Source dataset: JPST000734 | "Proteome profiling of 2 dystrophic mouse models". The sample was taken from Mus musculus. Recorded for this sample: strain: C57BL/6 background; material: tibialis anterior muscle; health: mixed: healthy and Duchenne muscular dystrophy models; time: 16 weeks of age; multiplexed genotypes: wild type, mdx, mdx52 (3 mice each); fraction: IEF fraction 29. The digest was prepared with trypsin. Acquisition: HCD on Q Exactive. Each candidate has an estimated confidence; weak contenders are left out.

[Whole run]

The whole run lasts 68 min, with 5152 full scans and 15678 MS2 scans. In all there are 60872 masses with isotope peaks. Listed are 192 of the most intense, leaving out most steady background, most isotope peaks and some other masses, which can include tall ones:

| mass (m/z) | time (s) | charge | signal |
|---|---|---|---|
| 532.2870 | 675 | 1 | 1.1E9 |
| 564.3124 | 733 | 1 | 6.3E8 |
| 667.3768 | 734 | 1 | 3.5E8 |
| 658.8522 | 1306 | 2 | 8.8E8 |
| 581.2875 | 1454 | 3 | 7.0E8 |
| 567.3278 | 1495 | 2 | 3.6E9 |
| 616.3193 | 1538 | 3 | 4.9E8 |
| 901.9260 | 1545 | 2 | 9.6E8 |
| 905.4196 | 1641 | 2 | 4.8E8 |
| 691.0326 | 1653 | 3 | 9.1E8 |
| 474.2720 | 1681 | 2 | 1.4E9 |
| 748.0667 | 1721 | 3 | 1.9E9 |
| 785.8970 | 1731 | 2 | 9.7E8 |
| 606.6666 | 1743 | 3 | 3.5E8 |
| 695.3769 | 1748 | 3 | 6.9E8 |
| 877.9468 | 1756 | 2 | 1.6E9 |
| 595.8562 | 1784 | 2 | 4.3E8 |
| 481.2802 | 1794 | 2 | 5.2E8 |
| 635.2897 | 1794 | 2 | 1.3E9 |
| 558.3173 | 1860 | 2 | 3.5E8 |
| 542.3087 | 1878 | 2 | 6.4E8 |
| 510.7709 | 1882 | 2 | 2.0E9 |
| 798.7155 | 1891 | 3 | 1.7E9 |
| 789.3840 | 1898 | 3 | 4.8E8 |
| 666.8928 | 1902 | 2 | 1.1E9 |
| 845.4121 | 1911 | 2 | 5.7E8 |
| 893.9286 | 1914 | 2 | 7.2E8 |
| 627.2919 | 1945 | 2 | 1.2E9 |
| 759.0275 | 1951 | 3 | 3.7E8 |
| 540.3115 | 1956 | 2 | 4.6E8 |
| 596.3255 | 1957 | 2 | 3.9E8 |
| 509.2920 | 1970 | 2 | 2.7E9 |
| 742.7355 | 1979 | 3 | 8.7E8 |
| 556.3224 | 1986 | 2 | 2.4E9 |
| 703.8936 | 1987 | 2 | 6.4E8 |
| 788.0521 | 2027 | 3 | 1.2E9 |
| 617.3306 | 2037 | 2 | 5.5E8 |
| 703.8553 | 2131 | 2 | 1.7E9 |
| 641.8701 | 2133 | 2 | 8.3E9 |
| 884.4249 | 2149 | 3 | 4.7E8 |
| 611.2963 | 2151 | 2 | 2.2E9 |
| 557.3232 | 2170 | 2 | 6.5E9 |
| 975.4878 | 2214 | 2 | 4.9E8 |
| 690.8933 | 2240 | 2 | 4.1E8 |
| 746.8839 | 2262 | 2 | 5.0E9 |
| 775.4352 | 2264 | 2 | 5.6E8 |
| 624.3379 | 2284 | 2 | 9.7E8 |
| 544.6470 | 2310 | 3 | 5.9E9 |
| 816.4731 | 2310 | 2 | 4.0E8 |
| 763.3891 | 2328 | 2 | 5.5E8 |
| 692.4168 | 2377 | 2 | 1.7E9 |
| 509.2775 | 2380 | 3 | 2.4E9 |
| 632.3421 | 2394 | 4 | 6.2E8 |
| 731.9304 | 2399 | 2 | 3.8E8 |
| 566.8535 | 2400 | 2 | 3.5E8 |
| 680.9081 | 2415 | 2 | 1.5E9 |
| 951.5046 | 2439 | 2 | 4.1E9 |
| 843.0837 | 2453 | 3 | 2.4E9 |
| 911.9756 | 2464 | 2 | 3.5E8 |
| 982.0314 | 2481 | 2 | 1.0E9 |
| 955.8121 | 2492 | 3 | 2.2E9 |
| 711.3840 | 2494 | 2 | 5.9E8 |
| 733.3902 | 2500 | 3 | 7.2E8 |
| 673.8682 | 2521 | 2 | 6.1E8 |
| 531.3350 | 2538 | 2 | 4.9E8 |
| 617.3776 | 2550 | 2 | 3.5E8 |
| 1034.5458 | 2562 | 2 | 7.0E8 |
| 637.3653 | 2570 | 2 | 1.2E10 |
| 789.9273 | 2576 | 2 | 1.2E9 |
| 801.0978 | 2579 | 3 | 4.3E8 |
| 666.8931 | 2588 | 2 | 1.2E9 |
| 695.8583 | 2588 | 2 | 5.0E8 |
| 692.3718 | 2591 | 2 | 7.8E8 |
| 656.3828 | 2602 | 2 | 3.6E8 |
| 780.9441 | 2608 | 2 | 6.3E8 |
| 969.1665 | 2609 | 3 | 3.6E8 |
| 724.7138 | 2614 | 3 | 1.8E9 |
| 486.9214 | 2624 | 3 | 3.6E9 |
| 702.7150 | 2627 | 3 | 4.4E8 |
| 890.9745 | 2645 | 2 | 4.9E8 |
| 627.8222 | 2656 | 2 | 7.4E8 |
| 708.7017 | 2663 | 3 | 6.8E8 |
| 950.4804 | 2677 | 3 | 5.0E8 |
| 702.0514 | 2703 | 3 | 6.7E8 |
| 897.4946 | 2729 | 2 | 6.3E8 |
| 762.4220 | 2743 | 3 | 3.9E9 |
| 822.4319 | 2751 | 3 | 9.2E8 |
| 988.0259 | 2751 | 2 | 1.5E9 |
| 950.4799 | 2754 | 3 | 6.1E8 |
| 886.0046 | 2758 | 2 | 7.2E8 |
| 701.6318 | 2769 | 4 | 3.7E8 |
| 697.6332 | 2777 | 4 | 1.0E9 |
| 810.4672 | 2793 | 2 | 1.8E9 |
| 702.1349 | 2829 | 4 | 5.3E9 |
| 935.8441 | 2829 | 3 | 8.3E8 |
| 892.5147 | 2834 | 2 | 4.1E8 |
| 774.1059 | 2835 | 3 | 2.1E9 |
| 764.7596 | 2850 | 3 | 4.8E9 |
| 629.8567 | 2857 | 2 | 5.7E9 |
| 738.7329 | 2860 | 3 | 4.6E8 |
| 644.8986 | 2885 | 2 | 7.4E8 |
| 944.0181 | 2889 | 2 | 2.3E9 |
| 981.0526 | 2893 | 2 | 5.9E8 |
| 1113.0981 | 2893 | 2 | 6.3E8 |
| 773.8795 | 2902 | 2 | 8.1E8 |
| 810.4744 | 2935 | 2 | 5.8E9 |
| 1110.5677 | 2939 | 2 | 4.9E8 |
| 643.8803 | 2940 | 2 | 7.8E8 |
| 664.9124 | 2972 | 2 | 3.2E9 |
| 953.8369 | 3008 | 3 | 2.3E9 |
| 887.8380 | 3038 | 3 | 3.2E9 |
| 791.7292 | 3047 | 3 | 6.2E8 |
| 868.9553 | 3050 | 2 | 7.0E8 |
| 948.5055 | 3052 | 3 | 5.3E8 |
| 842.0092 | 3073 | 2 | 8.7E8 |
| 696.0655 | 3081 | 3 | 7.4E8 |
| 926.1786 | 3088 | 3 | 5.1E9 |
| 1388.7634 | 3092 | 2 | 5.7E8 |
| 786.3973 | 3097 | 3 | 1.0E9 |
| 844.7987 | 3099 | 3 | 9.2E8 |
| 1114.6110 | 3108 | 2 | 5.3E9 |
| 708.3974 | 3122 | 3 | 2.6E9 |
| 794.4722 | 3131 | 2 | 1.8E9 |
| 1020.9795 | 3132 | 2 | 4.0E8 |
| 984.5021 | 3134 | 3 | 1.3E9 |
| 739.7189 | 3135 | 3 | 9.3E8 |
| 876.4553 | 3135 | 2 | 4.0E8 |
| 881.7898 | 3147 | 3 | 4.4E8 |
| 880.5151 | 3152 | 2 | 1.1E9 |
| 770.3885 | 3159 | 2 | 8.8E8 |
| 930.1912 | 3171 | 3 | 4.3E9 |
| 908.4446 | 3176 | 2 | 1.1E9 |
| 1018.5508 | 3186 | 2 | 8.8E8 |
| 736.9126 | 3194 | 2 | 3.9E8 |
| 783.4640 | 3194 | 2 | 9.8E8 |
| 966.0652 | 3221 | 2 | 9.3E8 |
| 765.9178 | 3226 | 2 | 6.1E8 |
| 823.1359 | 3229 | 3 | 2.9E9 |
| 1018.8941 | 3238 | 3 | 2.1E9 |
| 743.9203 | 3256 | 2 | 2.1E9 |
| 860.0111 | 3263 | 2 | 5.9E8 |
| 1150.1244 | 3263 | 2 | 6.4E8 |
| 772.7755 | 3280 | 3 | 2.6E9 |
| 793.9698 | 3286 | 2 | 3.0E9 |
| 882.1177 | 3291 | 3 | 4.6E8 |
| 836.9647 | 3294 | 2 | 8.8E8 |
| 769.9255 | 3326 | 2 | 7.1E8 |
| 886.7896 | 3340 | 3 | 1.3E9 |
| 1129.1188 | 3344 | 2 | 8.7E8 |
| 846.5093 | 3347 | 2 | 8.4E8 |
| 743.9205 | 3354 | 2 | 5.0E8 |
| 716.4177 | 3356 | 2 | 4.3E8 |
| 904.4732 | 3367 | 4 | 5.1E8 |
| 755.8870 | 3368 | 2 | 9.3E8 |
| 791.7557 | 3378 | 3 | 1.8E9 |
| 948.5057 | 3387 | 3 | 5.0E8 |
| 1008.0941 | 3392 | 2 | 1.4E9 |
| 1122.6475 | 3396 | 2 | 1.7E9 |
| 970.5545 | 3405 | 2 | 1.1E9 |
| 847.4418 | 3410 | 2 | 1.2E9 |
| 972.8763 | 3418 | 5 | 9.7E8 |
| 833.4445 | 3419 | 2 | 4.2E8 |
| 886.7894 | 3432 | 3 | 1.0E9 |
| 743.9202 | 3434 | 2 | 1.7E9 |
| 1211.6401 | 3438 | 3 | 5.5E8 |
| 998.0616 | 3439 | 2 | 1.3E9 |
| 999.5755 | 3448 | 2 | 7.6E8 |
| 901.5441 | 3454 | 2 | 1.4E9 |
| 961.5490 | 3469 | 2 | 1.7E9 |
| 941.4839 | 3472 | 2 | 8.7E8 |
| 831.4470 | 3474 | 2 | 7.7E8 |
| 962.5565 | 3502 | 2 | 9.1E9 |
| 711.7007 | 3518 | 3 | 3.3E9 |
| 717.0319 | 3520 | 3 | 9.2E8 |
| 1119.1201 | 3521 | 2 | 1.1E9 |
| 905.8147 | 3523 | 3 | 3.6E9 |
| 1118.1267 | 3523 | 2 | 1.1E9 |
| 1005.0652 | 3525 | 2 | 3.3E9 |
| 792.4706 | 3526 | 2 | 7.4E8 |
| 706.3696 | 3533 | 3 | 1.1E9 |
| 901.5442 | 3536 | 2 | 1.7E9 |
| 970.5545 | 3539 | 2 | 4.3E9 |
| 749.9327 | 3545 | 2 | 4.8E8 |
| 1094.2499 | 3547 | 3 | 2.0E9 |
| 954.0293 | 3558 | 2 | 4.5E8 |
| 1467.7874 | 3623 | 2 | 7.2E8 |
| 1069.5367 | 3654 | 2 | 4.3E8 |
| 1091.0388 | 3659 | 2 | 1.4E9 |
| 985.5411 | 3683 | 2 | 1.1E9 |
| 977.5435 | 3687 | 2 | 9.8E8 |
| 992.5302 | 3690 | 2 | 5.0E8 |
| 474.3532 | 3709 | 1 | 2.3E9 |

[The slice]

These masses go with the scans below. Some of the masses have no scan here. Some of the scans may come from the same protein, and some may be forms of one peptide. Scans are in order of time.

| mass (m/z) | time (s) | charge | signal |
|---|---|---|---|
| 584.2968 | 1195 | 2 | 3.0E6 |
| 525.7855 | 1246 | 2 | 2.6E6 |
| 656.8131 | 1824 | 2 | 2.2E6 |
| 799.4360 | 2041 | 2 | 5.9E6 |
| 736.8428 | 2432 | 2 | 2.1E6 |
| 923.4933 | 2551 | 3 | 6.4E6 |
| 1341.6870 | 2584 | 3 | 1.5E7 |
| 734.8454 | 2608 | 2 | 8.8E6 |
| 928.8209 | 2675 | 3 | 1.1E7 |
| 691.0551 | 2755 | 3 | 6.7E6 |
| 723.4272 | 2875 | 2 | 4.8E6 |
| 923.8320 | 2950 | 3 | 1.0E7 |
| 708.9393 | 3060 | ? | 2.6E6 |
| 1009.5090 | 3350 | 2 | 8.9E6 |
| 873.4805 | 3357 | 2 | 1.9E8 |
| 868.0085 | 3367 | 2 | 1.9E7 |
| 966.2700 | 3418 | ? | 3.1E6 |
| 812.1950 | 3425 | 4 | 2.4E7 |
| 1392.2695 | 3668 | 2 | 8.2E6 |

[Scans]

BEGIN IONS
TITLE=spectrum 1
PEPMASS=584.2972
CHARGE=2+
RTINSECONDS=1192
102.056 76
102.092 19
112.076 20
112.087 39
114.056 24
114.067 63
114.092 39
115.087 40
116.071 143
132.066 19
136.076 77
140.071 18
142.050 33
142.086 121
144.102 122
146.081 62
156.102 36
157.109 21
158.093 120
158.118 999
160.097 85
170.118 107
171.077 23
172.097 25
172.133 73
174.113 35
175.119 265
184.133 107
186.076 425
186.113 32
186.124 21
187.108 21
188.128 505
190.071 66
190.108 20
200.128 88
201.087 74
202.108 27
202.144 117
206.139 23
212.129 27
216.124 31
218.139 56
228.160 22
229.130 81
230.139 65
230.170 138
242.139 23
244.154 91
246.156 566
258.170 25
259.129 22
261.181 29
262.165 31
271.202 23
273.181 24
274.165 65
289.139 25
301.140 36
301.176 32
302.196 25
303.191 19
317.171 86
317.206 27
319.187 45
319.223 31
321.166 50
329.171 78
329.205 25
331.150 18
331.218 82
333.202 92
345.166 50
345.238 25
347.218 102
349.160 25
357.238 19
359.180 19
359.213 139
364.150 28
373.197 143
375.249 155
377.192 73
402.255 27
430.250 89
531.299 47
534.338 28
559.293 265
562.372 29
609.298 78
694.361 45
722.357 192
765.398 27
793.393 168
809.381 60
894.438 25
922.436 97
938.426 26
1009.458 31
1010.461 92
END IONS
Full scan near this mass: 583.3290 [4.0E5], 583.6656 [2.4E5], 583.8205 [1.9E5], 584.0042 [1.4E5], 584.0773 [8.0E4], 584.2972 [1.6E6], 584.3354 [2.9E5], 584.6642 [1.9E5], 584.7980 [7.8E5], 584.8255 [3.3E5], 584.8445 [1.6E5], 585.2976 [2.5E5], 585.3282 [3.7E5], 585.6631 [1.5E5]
Assignments: E immonium = 102.056, R-NH3 immonium = 112.087, Y immonium = 136.076, y1-H2O = 157.109, y1-NH3 = 158.093, y1 = 175.119, y2-NH3 = 229.130, intact tag = 230.170, y2 = 246.156, a1 = 331.218, b1 = 359.213, internal AEY = 364.150, a2 = 402.255, b2 = 430.250, a3 = 531.299, b3 = 559.293, y5 = 609.298, a4 = 694.361, b4 = 722.357, a5 = 765.398, b5 = 793.393, y7 = 809.381, a6 = 894.438, b6 = 922.436
Best candidate: [TMT6plex]-EAEYAEAR
Probability correct: 99%

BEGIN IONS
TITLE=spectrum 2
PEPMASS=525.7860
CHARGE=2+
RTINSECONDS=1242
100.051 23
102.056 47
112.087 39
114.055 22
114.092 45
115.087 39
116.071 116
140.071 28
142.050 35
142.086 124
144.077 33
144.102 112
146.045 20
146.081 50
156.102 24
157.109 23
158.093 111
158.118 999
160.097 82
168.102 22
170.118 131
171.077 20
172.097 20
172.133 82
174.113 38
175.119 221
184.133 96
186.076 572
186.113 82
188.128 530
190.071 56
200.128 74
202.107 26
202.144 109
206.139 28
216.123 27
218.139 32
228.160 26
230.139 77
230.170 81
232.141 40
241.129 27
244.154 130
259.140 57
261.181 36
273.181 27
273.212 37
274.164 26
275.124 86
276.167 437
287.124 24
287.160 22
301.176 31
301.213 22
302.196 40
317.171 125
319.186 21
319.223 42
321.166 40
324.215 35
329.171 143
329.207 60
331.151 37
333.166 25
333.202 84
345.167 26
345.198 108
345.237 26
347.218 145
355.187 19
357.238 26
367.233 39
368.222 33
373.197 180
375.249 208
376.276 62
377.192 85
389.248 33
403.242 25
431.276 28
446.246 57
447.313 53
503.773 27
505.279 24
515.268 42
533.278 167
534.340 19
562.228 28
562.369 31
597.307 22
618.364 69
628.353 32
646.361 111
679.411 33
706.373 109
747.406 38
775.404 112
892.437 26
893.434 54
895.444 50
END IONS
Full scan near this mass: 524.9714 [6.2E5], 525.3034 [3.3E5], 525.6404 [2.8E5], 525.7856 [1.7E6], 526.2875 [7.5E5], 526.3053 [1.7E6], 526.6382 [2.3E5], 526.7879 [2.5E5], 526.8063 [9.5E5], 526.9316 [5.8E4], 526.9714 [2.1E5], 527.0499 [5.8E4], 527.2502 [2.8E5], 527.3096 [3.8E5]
Assignments: E immonium = 102.056, R-NH3 immonium = 112.087, y1-H2O = 157.109, y1-NH3 = 158.093, y1 = 175.119, intact tag = 230.170, y2-NH3 = 259.140, y2 = 276.167, b1 = 345.198, b2 = 446.246, a3 = 505.279, b3-H2O = 515.268, b3 = 533.278, a4 = 618.364, b4-H2O = 628.353, b4 = 646.361, y6 = 706.373, a5 = 747.406, b5 = 775.404
Best candidate: [TMT6plex]-DTSLETR
Probability correct: 70%
Also possible: none of these (30%)

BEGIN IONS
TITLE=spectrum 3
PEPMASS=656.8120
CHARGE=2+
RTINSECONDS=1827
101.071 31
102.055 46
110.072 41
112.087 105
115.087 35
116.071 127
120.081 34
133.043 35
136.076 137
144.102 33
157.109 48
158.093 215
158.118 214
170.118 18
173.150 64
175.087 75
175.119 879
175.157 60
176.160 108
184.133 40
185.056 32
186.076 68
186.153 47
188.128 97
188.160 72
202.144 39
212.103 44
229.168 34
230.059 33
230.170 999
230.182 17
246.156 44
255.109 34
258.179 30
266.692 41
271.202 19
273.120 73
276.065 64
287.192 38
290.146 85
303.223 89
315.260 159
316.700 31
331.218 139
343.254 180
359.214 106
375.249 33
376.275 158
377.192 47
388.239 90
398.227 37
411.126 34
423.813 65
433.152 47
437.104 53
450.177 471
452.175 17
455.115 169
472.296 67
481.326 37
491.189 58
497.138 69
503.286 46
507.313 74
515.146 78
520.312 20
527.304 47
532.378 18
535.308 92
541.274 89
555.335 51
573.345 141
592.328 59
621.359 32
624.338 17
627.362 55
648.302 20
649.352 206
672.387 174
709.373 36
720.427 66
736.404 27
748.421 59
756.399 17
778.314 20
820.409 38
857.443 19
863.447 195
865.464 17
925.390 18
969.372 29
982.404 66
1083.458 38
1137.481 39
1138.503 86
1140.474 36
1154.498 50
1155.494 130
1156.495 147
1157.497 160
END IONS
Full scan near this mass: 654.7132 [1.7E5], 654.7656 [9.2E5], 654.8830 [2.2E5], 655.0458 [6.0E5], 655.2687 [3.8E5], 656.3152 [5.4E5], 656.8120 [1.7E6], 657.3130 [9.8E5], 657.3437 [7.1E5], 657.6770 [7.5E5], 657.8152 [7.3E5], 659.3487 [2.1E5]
Assignments: R-NH3 immonium = 112.087, F immonium = 120.081, C(cam) immonium = 133.043, y1-H2O = 157.109, y1-NH3 = 158.093, y1 = 175.119, intact tag = 230.170, y2-NH3 = 273.120, y2 = 290.146, a1 = 303.223, b1 = 331.218, b2 = 388.239, y3-NH3 = 433.152, y3 = 450.177, a3 = 507.313, b3 = 535.308, b4 = 592.328, a5 = 621.359, precursor-NH3++ = 648.302, b5 = 649.352, a6 = 720.427, b6 = 748.421, y7 = 778.314, b7 = 863.447, y8 = 925.390, y9 = 982.404, b9 = 1138.503
Best candidate: [TMT6plex]-TGFGGVN[Deamidated]C[Carbamidomethyl]DR
Probability correct: 99%

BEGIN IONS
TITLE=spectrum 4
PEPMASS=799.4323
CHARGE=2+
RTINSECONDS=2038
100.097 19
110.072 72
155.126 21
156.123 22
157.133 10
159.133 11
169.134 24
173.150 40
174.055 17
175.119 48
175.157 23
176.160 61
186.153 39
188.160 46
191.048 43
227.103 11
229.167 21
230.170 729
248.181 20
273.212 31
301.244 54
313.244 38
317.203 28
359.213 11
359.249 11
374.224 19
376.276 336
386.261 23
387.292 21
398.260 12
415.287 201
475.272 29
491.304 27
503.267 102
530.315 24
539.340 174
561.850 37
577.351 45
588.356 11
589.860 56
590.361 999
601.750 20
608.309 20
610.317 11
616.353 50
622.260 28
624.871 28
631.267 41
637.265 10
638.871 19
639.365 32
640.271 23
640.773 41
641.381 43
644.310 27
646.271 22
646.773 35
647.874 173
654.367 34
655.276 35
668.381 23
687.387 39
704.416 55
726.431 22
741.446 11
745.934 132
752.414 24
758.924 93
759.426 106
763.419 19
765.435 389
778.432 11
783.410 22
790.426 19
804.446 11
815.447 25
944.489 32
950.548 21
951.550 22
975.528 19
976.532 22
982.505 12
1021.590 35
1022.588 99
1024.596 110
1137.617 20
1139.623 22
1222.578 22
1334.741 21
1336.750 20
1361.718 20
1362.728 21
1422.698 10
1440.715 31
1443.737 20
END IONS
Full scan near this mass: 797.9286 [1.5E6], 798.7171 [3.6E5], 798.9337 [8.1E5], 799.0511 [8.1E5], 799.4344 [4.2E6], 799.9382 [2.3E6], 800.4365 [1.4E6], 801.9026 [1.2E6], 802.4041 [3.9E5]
Assignments: intact tag = 230.170, b1 = 317.203, y1-NH3 = 359.249, b2 = 374.224, y1 = 376.276, a3 = 475.272, y2 = 491.304, b3 = 503.267, a4 = 588.356, b4 = 616.353, y3 = 654.367, b5 = 687.387, y4 = 783.410, precursor-H2O++ = 790.426, b6 = 815.447, b7 = 944.489, y6 = 982.505, b9 = 1222.578
Best candidate: [TMT6plex]-SGELAQEYDK[TMT6plex]
Probability correct: 90%

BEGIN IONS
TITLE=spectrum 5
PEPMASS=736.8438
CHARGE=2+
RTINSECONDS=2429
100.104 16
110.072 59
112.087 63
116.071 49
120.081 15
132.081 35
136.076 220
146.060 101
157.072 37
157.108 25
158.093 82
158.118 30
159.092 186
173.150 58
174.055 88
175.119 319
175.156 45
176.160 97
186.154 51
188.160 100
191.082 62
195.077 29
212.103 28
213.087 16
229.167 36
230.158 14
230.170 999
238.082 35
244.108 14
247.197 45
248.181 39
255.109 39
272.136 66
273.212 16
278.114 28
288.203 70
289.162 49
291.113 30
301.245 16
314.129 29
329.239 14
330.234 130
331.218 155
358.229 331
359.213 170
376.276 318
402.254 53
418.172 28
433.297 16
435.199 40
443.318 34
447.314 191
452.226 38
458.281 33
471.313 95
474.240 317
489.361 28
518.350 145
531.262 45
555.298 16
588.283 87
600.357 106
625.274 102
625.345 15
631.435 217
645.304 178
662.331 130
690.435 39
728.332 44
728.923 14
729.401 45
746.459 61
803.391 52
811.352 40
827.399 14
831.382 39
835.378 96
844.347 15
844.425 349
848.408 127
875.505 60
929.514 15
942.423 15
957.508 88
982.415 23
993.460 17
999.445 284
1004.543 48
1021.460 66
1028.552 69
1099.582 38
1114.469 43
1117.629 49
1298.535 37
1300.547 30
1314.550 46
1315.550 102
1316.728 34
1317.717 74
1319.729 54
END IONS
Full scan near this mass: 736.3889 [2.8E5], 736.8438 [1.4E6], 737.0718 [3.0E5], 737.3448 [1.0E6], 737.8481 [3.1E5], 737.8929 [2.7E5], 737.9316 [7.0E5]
Assignments: R-NH3 immonium = 112.087, Y immonium = 136.076, y1-H2O = 157.108, y1-NH3 = 158.093, W immonium = 159.092, y1 = 175.119, intact tag = 230.170, y2-NH3 = 272.136, y2 = 289.162, a1 = 331.218, b1 = 359.213, y3-NH3 = 435.199, y3 = 452.226, b2 = 474.240, b3 = 531.262, b4 = 588.283, y4-NH3 = 625.274, b5 = 645.304, precursor-NH3++ = 728.332, a6 = 803.391, y5-NH3 = 811.352, b6 = 831.382, y7 = 942.423, y8-NH3 = 982.415, a7 = 993.460, y8 = 999.445, b7 = 1021.460, y9 = 1114.469
Best candidate: [TMT6plex]-EDGGGWW[Trp->Kynurenin]YNR
Probability correct: 70%
Also possible: [TMT6plex]-EDGGGW[Trp->Kynurenin]WYNR (20%)
The peaks do not settle the modification site.

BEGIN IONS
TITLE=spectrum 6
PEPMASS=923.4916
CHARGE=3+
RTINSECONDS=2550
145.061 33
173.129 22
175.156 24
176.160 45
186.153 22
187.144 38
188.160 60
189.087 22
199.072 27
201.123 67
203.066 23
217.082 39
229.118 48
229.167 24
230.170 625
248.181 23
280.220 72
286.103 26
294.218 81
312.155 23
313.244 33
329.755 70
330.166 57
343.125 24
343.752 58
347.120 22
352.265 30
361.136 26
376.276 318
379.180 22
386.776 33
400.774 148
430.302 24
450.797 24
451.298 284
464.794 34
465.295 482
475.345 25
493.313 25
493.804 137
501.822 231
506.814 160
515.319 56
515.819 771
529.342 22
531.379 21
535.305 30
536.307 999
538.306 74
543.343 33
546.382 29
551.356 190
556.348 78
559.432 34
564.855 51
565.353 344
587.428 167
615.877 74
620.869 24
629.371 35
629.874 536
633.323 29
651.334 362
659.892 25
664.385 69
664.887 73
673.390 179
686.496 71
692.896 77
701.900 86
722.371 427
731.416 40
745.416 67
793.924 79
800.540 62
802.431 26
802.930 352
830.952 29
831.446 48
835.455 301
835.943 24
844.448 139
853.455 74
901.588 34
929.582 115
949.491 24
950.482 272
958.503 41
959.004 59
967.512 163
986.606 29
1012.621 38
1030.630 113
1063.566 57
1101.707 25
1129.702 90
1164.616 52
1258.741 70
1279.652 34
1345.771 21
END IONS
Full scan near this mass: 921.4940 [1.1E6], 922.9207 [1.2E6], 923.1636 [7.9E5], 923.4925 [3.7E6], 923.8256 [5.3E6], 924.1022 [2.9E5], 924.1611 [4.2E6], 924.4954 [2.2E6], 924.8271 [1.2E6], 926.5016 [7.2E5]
Assignments: internal SG = 145.061, internal TV-CO = 173.129, internal ES-CO = 189.087, internal ES-H2O = 199.072, internal TV = 201.123, internal SD = 203.066, internal ES = 217.082, internal VE = 229.118, intact tag = 230.170, b1++ = 294.218, internal ETV-H2O = 312.155, internal ETV = 330.166, b2++ = 343.752, internal SGSD = 347.120, internal ESGS = 361.136, y1 = 376.276, b3++ = 400.774, b4++ = 465.295, b5-H2O++ = 506.814, b5++ = 515.819, y2 = 536.307, b6-H2O++ = 556.348, a1 = 559.432, b6++ = 565.353, b1 = 587.428, b7-H2O++ = 620.869, b7++ = 629.874, y3-H2O = 633.323, y3 = 651.334, b8-H2O++ = 664.385, b8-H2O++ isotope = 664.887, b8++ = 673.390, b2 = 686.496, b9-H2O++ = 692.896, b9++ = 701.900, y4 = 722.371, b10++ = 745.416, b11-H2O++ = 793.924, b3 = 800.540, b11++ = 802.930, y5 = 835.455, b12-H2O++ = 844.448, b12++ = 853.455, a4 = 901.588, b4 = 929.582, y6 = 950.482, b14-H2O++ = 958.503, b14-NH3++ = 959.004, b14++ = 967.512, b5-H2O = 1012.621, b5 = 1030.630, y7 = 1063.566, a6 = 1101.707, b6 = 1129.702, y8 = 1164.616, b7 = 1258.741, y9 = 1279.652, b8 = 1345.771
Best candidate: [TMT6plex]-K[TMT6plex]VNETVESGSDTLDLADC[Carbamidomethyl]K[TMT6plex]
Probability correct: 99%

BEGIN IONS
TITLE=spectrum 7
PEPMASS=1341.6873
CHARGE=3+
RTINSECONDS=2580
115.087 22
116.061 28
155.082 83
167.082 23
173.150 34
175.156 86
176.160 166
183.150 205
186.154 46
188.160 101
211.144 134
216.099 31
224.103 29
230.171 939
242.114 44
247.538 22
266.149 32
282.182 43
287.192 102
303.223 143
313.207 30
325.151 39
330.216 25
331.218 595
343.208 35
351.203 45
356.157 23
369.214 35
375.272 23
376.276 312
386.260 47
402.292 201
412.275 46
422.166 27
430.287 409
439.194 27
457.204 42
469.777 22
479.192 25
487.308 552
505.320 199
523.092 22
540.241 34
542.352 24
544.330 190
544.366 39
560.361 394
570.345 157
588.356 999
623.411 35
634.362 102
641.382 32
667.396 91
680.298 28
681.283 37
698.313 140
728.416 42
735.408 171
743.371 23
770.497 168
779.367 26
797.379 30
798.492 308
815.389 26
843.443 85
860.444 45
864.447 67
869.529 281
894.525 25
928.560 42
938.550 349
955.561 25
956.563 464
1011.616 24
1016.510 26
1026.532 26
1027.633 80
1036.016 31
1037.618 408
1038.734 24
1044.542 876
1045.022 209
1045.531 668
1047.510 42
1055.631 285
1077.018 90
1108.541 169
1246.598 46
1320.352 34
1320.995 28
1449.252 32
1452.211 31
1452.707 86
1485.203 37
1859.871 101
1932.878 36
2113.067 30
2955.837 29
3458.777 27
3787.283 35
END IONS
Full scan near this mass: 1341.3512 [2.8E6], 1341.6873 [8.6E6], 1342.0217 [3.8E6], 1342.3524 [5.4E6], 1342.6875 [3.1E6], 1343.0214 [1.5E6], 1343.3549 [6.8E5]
Assignments: internal PG = 155.082, internal PI-CO = 183.150, internal PI = 211.144, internal TN = 216.099, internal PGS-H2O = 224.103, intact tag = 230.171, internal PGS = 242.114, internal PIA = 282.182, a1 = 303.223, b1 = 331.218, internal GTPI = 369.214, y1 = 376.276, a2 = 402.292, b2-H2O = 412.275, b2 = 430.287, internal PGSTN = 457.204, b3 = 487.308, y2 = 505.320, a4 = 560.361, b4-H2O = 570.345, b4 = 588.356, y3 = 634.362, b5-H2O = 667.396, internal PGSEK[TMT6plex] = 728.416, y4 = 735.408, a6 = 770.497, b6 = 798.492, internal PGSEK[TMT6plex]D = 843.443, y5 = 864.447, b7 = 869.529, b8-H2O = 938.550, b8 = 956.563, a9 = 1027.633, b9-H2O = 1037.618, y7-CH4SO = 1044.542, y15-CH4SO++ = 1045.022, y15-CH4SO++ isotope = 1045.531, b9 = 1055.631, y15++ = 1077.018, y7 = 1108.541, y9-CH4SO = 1246.598, b26-NH3++ = 1449.252
Best candidate: [TMT6plex]-TVGTPIASVPGSTNTGTVPGSEK[TMT6plex]DSDPM[Oxidation]ETEEK[TMT6plex] selected as M+1
Probability correct: 80%
Also possible: [TMT6plex]-TVGTPIASVPGSTNTGTVPGSEK[TMT6plex]DSDP[Oxidation]METEEK[TMT6plex] selected as M+1 (10%)
The peaks do not settle the modification site.

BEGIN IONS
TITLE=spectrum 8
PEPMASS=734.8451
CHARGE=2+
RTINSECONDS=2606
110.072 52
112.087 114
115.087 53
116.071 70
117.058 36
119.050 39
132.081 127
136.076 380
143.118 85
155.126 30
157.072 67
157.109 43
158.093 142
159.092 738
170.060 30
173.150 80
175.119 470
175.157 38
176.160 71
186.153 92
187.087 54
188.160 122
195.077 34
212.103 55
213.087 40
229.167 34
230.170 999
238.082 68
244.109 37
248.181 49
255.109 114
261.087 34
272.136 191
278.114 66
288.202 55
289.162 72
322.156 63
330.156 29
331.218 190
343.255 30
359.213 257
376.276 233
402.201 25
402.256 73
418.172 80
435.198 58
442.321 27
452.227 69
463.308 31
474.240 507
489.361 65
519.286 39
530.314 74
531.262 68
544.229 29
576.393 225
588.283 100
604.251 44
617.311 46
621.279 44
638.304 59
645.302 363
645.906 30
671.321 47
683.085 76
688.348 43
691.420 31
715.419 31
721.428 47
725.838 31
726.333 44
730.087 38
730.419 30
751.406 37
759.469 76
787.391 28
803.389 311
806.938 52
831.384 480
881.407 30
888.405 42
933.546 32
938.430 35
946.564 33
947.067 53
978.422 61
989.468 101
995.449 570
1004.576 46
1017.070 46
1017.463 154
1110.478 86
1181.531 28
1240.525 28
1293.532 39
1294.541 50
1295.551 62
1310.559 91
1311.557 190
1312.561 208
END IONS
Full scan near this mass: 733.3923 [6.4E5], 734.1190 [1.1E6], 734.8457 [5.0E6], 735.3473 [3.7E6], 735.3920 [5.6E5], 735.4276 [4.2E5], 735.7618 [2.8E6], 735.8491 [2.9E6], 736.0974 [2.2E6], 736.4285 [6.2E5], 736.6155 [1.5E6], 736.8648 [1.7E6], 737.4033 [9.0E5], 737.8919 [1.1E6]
Assignments: R-NH3 immonium = 112.087, Y immonium = 136.076, y1-H2O = 157.109, y1-NH3 = 158.093, W immonium = 159.092, y1 = 175.119, intact tag = 230.170, internal GW = 244.109, y2-NH3 = 272.136, internal YN = 278.114, y2 = 289.162, a1 = 331.218, b1 = 359.213, y3-NH3 = 435.198, y3 = 452.227, b2 = 474.240, b3 = 531.262, b4 = 588.283, a5 = 617.311, y4-NH3 = 621.279, y4 = 638.304, b5 = 645.302, precursor-H2O++ = 725.838, precursor-NH3++ = 726.333, a6 = 803.389, b6 = 831.384, y6 = 881.407, y7 = 938.430, y8-NH3 = 978.422, a7 = 989.468, y8 = 995.449, b7 = 1017.463, y9 = 1110.478
Best candidate: [TMT6plex]-EDGGGWWYNR
Probability correct: 99%

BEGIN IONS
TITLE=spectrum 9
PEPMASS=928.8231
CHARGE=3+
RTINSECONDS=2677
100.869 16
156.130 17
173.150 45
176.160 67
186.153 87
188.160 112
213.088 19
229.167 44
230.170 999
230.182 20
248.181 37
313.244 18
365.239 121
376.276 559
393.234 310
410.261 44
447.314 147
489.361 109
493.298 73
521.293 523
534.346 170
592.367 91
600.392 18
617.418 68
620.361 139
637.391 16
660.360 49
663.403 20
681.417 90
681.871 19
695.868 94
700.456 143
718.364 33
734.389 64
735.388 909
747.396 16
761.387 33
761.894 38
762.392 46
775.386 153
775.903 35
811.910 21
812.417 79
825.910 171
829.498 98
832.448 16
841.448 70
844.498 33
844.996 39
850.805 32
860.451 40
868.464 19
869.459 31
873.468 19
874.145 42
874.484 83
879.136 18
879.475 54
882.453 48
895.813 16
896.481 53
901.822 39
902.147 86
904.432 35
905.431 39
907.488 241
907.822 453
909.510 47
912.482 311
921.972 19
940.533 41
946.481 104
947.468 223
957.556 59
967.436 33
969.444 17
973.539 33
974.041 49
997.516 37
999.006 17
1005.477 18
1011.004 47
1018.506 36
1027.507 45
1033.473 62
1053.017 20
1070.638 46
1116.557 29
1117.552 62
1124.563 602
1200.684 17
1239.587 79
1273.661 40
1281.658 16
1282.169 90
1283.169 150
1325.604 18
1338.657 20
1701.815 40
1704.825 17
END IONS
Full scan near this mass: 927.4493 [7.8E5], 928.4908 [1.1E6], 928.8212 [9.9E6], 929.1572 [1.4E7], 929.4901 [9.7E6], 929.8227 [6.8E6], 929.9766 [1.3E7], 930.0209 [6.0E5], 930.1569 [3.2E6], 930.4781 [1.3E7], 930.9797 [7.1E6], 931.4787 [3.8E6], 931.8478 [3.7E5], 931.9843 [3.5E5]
Assignments: intact tag = 230.170, y1 = 376.276, y2 = 489.361, y3-NH3 = 600.392, y3 = 617.418, b3 = 660.360, b7++ = 695.868, y4-CH4SO = 700.456, a4 = 747.396, b8++ = 761.387, b8++ isotope = 761.894, b8++ 2nd isotope = 762.392, b4 = 775.386, b9++ = 825.910, y5-CH4SO = 829.498, b10++ = 882.453, b5 = 904.432, b5 isotope = 905.431, precursor-CH4SO+++ = 907.488, precursor-CH4SO+++ isotope = 907.822, b11++ = 946.481, y6-CH4SO = 957.556, a6 = 1005.477, b12++ = 1011.004, b6 = 1033.473, y7-CH4SO = 1070.638
Best candidate: [TMT6plex]-AMK[Succinyl]DEEK[TMT6plex]MELQEM[Oxidation]QLK[TMT6plex]
Probability correct: 65%
Also possible: none of these (35%)

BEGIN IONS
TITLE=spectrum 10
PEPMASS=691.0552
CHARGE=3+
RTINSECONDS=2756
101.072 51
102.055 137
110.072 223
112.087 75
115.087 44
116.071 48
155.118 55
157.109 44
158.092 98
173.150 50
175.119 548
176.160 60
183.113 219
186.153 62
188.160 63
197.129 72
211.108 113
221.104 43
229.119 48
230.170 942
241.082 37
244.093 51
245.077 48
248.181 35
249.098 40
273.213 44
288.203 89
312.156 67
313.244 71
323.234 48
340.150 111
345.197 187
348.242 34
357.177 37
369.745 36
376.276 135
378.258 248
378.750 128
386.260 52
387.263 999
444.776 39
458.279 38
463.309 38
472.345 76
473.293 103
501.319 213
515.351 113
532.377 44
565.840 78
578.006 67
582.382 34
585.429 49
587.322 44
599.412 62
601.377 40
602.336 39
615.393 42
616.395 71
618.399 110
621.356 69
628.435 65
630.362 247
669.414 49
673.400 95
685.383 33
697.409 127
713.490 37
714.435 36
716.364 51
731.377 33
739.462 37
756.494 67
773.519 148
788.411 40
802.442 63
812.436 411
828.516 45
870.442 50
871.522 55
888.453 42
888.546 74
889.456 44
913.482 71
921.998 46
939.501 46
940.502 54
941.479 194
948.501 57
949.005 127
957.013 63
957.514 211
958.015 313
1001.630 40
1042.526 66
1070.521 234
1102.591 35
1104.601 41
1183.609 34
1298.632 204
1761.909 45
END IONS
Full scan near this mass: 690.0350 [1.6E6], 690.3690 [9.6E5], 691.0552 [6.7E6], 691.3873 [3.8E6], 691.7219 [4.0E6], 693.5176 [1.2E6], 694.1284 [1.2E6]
Assignments: E immonium = 102.055, R-NH3 immonium = 112.087, y1-H2O = 157.109, y1-NH3 = 158.092, y1 = 175.119, intact tag = 230.170, a1 = 273.213, y2 = 288.203, y3++ = 323.234, y5++ = 444.776, y6++ = 501.319, y7++ = 565.840, y3-NH3 = 628.435, precursor-NH3+++ = 685.383, y5-NH3 = 871.522, y5 = 888.546, a7 = 913.482, b13-NH3++ = 940.502, b7 = 941.479, y6 = 1001.630, a8 = 1042.526, b8 = 1070.521, b9 = 1183.609
Best candidate: [TMT6plex]-ALEEAN[Ammonia-loss]TELENK[TMT6plex]IR
Probability correct: 30%
Also possible: none of these (70%)

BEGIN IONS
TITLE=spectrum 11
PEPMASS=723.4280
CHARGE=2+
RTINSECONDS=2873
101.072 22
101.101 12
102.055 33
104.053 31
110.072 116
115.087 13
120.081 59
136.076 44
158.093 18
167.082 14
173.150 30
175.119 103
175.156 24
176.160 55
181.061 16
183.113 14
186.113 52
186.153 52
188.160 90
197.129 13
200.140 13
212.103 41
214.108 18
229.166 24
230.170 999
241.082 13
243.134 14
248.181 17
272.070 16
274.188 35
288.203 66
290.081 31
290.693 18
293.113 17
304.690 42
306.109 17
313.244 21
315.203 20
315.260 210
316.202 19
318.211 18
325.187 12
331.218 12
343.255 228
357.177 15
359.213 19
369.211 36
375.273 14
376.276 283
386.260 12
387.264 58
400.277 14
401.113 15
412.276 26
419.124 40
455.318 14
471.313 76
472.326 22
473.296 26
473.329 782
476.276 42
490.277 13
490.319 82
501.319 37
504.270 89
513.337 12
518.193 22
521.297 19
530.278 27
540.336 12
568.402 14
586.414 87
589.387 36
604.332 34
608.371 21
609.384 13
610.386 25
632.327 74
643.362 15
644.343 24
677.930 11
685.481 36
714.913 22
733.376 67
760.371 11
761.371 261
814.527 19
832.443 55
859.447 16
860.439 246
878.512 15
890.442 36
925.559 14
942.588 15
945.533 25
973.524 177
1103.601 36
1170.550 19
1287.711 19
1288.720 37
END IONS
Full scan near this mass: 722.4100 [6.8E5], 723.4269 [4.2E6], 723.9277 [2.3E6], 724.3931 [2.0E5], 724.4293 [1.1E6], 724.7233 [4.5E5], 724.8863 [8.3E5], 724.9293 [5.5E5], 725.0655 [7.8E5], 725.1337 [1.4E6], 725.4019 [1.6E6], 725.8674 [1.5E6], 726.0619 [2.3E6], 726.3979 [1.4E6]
Assignments: E immonium = 102.055, intact tag = 230.170, internal C[Carbamidomethyl]Q[Deamidated] = 290.081, a1 = 315.260, b1 = 343.255, y1 = 376.276, internal C[Carbamidomethyl]Q[Deamidated]E-H2O = 401.113, internal C[Carbamidomethyl]Q[Deamidated]E = 419.124, y2-H2O = 455.318, y2 = 473.329, internal C[Carbamidomethyl]Q[Deamidated]EV = 518.193, y3-H2O = 568.402, y3 = 586.414, a3 = 604.332, b3 = 632.327, y4 = 685.481, precursor-NH3++ = 714.913, a4 = 733.376, b4 = 761.371, y5 = 814.527, a5 = 832.443, b5 = 860.439, y6-H2O = 925.559, a6 = 945.533, b6 = 973.524, y7 = 1103.601
Best candidate: [TMT6plex]-IC[Carbamidomethyl]Q[Deamidated]EVLPK[TMT6plex]
Probability correct: 99%

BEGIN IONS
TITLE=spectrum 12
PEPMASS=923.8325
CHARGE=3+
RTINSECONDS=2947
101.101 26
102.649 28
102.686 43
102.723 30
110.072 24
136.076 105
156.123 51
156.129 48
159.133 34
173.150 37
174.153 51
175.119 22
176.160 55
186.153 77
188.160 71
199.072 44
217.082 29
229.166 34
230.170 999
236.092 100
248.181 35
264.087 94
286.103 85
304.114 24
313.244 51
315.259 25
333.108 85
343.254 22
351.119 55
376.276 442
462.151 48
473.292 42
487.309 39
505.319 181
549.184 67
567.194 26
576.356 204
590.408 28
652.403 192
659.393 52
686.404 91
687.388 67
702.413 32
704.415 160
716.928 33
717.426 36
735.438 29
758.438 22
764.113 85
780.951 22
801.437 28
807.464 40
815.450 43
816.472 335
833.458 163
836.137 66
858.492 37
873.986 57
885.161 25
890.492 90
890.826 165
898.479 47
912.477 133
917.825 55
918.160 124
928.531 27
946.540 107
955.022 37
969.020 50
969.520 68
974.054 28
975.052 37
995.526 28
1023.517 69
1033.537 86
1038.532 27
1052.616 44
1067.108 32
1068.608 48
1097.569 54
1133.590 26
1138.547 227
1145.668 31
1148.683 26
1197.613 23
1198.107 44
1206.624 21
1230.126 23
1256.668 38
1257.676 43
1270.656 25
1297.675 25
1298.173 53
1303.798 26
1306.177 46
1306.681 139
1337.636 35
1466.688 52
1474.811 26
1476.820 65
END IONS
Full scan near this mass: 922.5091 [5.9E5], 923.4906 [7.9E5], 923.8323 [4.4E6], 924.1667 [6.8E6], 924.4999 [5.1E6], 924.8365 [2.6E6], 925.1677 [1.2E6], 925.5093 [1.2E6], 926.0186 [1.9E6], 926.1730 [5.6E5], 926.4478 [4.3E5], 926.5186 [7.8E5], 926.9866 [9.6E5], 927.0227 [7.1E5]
Assignments: Y immonium = 136.076, internal SE-H2O = 199.072, internal SE = 217.082, intact tag = 230.170, internal SES-H2O = 286.103, internal SES = 304.114, y1 = 376.276, y2-H2O = 487.309, y2 = 505.319, y3 = 576.356, y7++ = 652.403, y4-H2O = 686.404, y4-NH3 = 687.388, y4 = 704.415, y8++ = 716.928, y8++ isotope = 717.426, y9++ = 780.951, y10-H2O++ = 807.464, y5-H2O = 815.450, y10++ = 816.472, y5 = 833.458, y11++ = 873.986, b11++ = 912.477, precursor-H2O+++ = 917.825, precursor-NH3+++ = 918.160, y6-H2O = 928.531, y6 = 946.540, b12++ = 969.020, b12++ isotope = 969.520, a6 = 995.526, b6 = 1023.517, b13++ = 1033.537, b14++ = 1097.569, b7 = 1138.547, b16++ = 1197.613, b16++ isotope = 1198.107, y7 = 1303.798, b9 = 1337.636, b10 = 1466.688
Best candidate: [TMT6plex]-YSESVK[Succinyl]DAQEK[TMT6plex]LEQAEK[TMT6plex]
Probability correct: 90%

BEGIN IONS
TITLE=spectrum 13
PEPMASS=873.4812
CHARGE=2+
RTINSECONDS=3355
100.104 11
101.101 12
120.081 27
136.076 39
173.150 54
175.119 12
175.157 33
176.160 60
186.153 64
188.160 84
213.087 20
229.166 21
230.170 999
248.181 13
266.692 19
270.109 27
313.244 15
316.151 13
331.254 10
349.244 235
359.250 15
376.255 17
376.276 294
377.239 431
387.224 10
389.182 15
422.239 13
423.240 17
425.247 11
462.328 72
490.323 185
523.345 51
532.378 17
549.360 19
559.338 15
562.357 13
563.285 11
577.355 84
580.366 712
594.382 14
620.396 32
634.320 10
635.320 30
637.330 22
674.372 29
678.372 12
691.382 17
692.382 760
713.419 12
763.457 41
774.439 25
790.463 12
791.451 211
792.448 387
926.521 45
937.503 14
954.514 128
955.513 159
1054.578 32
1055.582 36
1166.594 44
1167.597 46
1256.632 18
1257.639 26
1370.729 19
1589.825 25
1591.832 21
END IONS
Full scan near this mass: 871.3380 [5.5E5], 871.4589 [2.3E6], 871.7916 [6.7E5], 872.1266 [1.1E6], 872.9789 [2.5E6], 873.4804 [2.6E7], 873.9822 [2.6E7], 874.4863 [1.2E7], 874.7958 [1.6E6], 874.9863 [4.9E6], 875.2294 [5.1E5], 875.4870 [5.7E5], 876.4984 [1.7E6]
Assignments: F immonium = 120.081, Y immonium = 136.076, internal PD = 213.087, intact tag = 230.170, internal PDG = 270.109, internal LSD = 316.151, a1 = 349.244, y1-NH3 = 359.250, y1 = 376.276, b1 = 377.239, a2 = 462.328, b2 = 490.323, y2 = 523.345, a3 = 549.360, y3-H2O = 562.357, b3 = 577.355, y3 = 580.366, b4-H2O = 674.372, y4-NH3 = 678.372, b4 = 692.382, a5 = 763.457, y5-H2O = 774.439, b5 = 791.451, y5 = 792.448, a6 = 926.521, y6-H2O = 937.503, b6 = 954.514, y6 = 955.513, y7 = 1054.578, y7 isotope = 1055.582, b8 = 1166.594, b8 isotope = 1167.597, y9 = 1256.632, y9 isotope = 1257.639
Best candidate: [TMT6plex]-FLSDVYPDGFK[TMT6plex]
Probability correct: 99%

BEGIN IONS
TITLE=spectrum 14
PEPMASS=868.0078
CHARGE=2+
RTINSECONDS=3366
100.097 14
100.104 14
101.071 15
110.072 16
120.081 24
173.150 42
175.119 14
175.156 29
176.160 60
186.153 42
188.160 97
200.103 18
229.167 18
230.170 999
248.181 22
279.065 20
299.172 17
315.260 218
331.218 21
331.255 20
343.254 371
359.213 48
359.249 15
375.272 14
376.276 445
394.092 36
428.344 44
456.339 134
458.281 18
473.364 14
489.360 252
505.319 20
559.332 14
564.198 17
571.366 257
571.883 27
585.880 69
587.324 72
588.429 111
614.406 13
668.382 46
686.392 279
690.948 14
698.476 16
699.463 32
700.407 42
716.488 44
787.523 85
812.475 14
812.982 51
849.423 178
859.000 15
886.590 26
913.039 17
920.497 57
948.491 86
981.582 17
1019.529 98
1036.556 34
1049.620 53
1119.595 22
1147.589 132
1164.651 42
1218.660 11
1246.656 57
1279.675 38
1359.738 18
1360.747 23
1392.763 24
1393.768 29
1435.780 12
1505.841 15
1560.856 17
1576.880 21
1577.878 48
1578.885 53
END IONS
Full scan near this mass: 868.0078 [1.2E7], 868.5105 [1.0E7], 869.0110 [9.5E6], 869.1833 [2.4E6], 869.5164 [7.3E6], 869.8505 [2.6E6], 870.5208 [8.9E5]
Assignments: Q immonium = 101.071, internal AQ = 200.103, intact tag = 230.170, internal DM[Dioxidation] = 279.065, internal VAQ = 299.172, a1 = 315.260, b1 = 343.254, y1-NH3 = 359.249, y1 = 376.276, internal DDM[Dioxidation] = 394.092, a2 = 428.344, b2 = 456.339, y2 = 489.360, b3 = 571.366, y3 = 588.429, b4-H2O = 668.382, b4 = 686.392, y4-H2O = 698.476, y4-NH3 = 699.463, y4 = 716.488, y5 = 787.523, b5 = 849.423, precursor-H2O++ = 859.000, y6 = 886.590, a6 = 920.497, b6 = 948.491, b7 = 1019.529, y7 = 1049.620, a8 = 1119.595, b8 = 1147.589, y8 = 1164.651, a9 = 1218.660, b9 = 1246.656, y9 = 1279.675, b10 = 1359.738, b10 isotope = 1360.747, y10 = 1392.763, y10 isotope = 1393.768
Best candidate: [TMT6plex]-LIDDM[Dioxidation]VAQVLK[TMT6plex]
Probability correct: 90%

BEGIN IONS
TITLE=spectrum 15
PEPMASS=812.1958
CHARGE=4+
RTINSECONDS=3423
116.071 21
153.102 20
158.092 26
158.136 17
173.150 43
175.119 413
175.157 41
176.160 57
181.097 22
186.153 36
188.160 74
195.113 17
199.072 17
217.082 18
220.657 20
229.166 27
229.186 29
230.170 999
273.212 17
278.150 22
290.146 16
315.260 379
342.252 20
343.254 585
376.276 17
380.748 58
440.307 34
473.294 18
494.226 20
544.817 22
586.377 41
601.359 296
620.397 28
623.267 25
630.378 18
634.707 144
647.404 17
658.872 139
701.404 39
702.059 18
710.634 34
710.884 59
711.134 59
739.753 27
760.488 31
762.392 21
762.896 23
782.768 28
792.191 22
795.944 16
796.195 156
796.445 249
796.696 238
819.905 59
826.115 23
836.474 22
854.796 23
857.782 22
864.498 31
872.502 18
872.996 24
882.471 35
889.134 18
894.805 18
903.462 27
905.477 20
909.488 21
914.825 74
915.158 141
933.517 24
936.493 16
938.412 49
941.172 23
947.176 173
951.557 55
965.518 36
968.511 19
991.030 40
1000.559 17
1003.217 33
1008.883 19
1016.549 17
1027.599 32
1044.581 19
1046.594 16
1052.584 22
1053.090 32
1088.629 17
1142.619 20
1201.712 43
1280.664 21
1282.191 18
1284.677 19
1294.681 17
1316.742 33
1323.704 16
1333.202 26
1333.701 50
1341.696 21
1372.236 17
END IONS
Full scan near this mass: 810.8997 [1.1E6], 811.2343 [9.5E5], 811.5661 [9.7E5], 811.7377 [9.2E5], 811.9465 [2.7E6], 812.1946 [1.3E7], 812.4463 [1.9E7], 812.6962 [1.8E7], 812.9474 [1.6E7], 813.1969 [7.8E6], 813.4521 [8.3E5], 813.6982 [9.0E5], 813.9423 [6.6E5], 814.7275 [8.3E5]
Assignments: y1-NH3 = 158.092, y1 = 175.119, internal PP = 195.113, internal SE-H2O = 199.072, internal SE = 217.082, intact tag = 230.170, y2 = 290.146, a1 = 315.260, b1 = 343.254, y4++ = 380.748, b2 = 440.307, internal DK[TMT6plex] = 473.294, y7++ = 544.817, internal DK[TMT6plex]I = 586.377, y8++ = 601.359, b4-CH4SO = 620.397, y3-NH3 = 630.378, y12+++ = 634.707, y3 = 647.404, y9++ = 658.872, internal DK[TMT6plex]ID = 701.404, y14+++ = 702.059, y15+++ = 739.753, y4 = 760.488, y16+++ = 782.768, precursor-CH4SO++++ = 796.195, precursor-CH4SO++++ isotope = 796.445, precursor-CH4SO++++ 2nd isotope = 796.696, b6-CH4SO = 836.474, y18+++ = 854.796, y5-NH3 = 872.502, y12++ = 951.557, b13++ = 965.518, y21+++ = 968.511, y6-NH3 = 1000.559, y14++ = 1052.584, y14++ isotope = 1053.090, y7 = 1088.629, y8 = 1201.712, b10-CH4SO = 1280.664, y9 = 1316.742
Best candidate: [TMT6plex]-LPPM[Oxidation]SEELSDK[TMT6plex]IDDLAQEIK[TMT6plex]DR
Probability correct: 99%

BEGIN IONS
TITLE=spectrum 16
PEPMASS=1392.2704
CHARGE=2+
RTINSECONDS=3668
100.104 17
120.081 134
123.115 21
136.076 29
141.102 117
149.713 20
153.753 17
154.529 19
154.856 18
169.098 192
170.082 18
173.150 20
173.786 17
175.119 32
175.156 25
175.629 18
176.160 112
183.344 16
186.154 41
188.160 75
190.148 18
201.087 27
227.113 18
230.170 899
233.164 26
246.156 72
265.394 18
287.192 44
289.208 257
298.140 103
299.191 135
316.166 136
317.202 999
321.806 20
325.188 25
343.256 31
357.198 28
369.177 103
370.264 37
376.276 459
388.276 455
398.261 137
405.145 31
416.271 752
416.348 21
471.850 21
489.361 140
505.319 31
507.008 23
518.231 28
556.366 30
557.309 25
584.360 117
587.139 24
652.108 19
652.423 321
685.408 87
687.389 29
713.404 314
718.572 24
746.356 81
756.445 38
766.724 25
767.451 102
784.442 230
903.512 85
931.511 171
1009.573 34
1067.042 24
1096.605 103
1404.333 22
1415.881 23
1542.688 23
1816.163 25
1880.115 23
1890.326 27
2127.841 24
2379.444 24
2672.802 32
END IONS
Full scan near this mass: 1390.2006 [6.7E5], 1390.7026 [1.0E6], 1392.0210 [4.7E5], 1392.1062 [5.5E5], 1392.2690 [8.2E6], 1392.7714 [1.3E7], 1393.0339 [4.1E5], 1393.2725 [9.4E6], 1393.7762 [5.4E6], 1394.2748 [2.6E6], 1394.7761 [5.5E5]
Assignments: F immonium = 120.081, Y immonium = 136.076, internal PA-CO = 141.102, internal PA = 169.098, internal AE = 201.087, intact tag = 230.170, a1 = 289.208, internal PAE = 298.140, internal AFP = 316.166, b1 = 317.202, internal PAEA = 369.177, y1 = 376.276, a2 = 388.276, b2-H2O = 398.261, b2 = 416.271, y2 = 489.361, a4 = 556.366, internal PAFLQ = 557.309, b4 = 584.360, y3 = 652.423, a5 = 685.408, b5 = 713.404, a6 = 756.445, y4 = 767.451, b6 = 784.442, a7 = 903.512, b7 = 931.511, y6 = 1009.573, y7 = 1096.605
Best candidate: [TMT6plex]-SVPAEAFPAFLQTVSLEDYLK[TMT6plex]
Probability correct: 99%

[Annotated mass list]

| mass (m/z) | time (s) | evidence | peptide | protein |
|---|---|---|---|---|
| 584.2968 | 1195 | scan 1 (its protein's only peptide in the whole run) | [TMT6plex]-EAEYAEAR | Szrd1 (rests on one peptide) |
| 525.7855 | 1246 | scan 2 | [TMT6plex]-DTSLETR (uncertain) | Atic, if the peptide is right |
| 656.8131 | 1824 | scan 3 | [TMT6plex]-TGFGGVN[Deamidated]C[Carbamidomethyl]DR | Lama2 |
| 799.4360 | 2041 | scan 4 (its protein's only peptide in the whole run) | [TMT6plex]-SGELAQEYDK[TMT6plex] | Smc1a (rests on one peptide) |
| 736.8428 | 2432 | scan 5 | [TMT6plex]-EDGGGWW[Trp->Kynurenin]YNR (site uncertain) | Fgb |
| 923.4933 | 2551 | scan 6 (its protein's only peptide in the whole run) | [TMT6plex]-K[TMT6plex]VNETVESGSDTLDLADC[Carbamidomethyl]K[TMT6plex] | Lrrc20 (rests on one peptide) |
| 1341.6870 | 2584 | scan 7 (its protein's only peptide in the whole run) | [TMT6plex]-TVGTPIASVPGSTNTGTVPGSEK[TMT6plex]DSDPM[Oxidation]ETEEK[TMT6plex] selected as M+1 (site uncertain) | Psmd1 (rests on one peptide) |
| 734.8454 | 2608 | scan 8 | [TMT6plex]-EDGGGWWYNR | Fgb |
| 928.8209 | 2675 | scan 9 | [TMT6plex]-AMK[Succinyl]DEEK[TMT6plex]MELQEM[Oxidation]QLK[TMT6plex] (uncertain) | Tpm2, if the peptide is right |
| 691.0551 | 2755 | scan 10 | [TMT6plex]-ALEEAN[Ammonia-loss]TELENK[TMT6plex]IR (only a guess) | - |
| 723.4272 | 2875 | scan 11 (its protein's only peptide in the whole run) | [TMT6plex]-IC[Carbamidomethyl]Q[Deamidated]EVLPK[TMT6plex] | Nipsnap2 (rests on one peptide) |
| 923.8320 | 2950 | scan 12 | [TMT6plex]-YSESVK[Succinyl]DAQEK[TMT6plex]LEQAEK[TMT6plex] | Tpm2 |
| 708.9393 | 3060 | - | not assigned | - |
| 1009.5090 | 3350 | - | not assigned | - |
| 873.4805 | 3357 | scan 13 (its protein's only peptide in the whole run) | [TMT6plex]-FLSDVYPDGFK[TMT6plex] | Pcca (rests on one peptide) |
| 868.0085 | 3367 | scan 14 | [TMT6plex]-LIDDM[Dioxidation]VAQVLK[TMT6plex] | Idh2 |
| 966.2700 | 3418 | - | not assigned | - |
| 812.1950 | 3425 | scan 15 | [TMT6plex]-LPPM[Oxidation]SEELSDK[TMT6plex]IDDLAQEIK[TMT6plex]DR | Lama2 |
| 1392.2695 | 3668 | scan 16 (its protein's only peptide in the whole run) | [TMT6plex]-SVPAEAFPAFLQTVSLEDYLK[TMT6plex] | Ndufaf6 (rests on one peptide) |

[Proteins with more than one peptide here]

- Scans 3 and 15: 2 peptides of Laminin subunit alpha-2 (Lama2, Q60675). These scans cover residues 442-451 and 1859-1880 of its 3118 residues.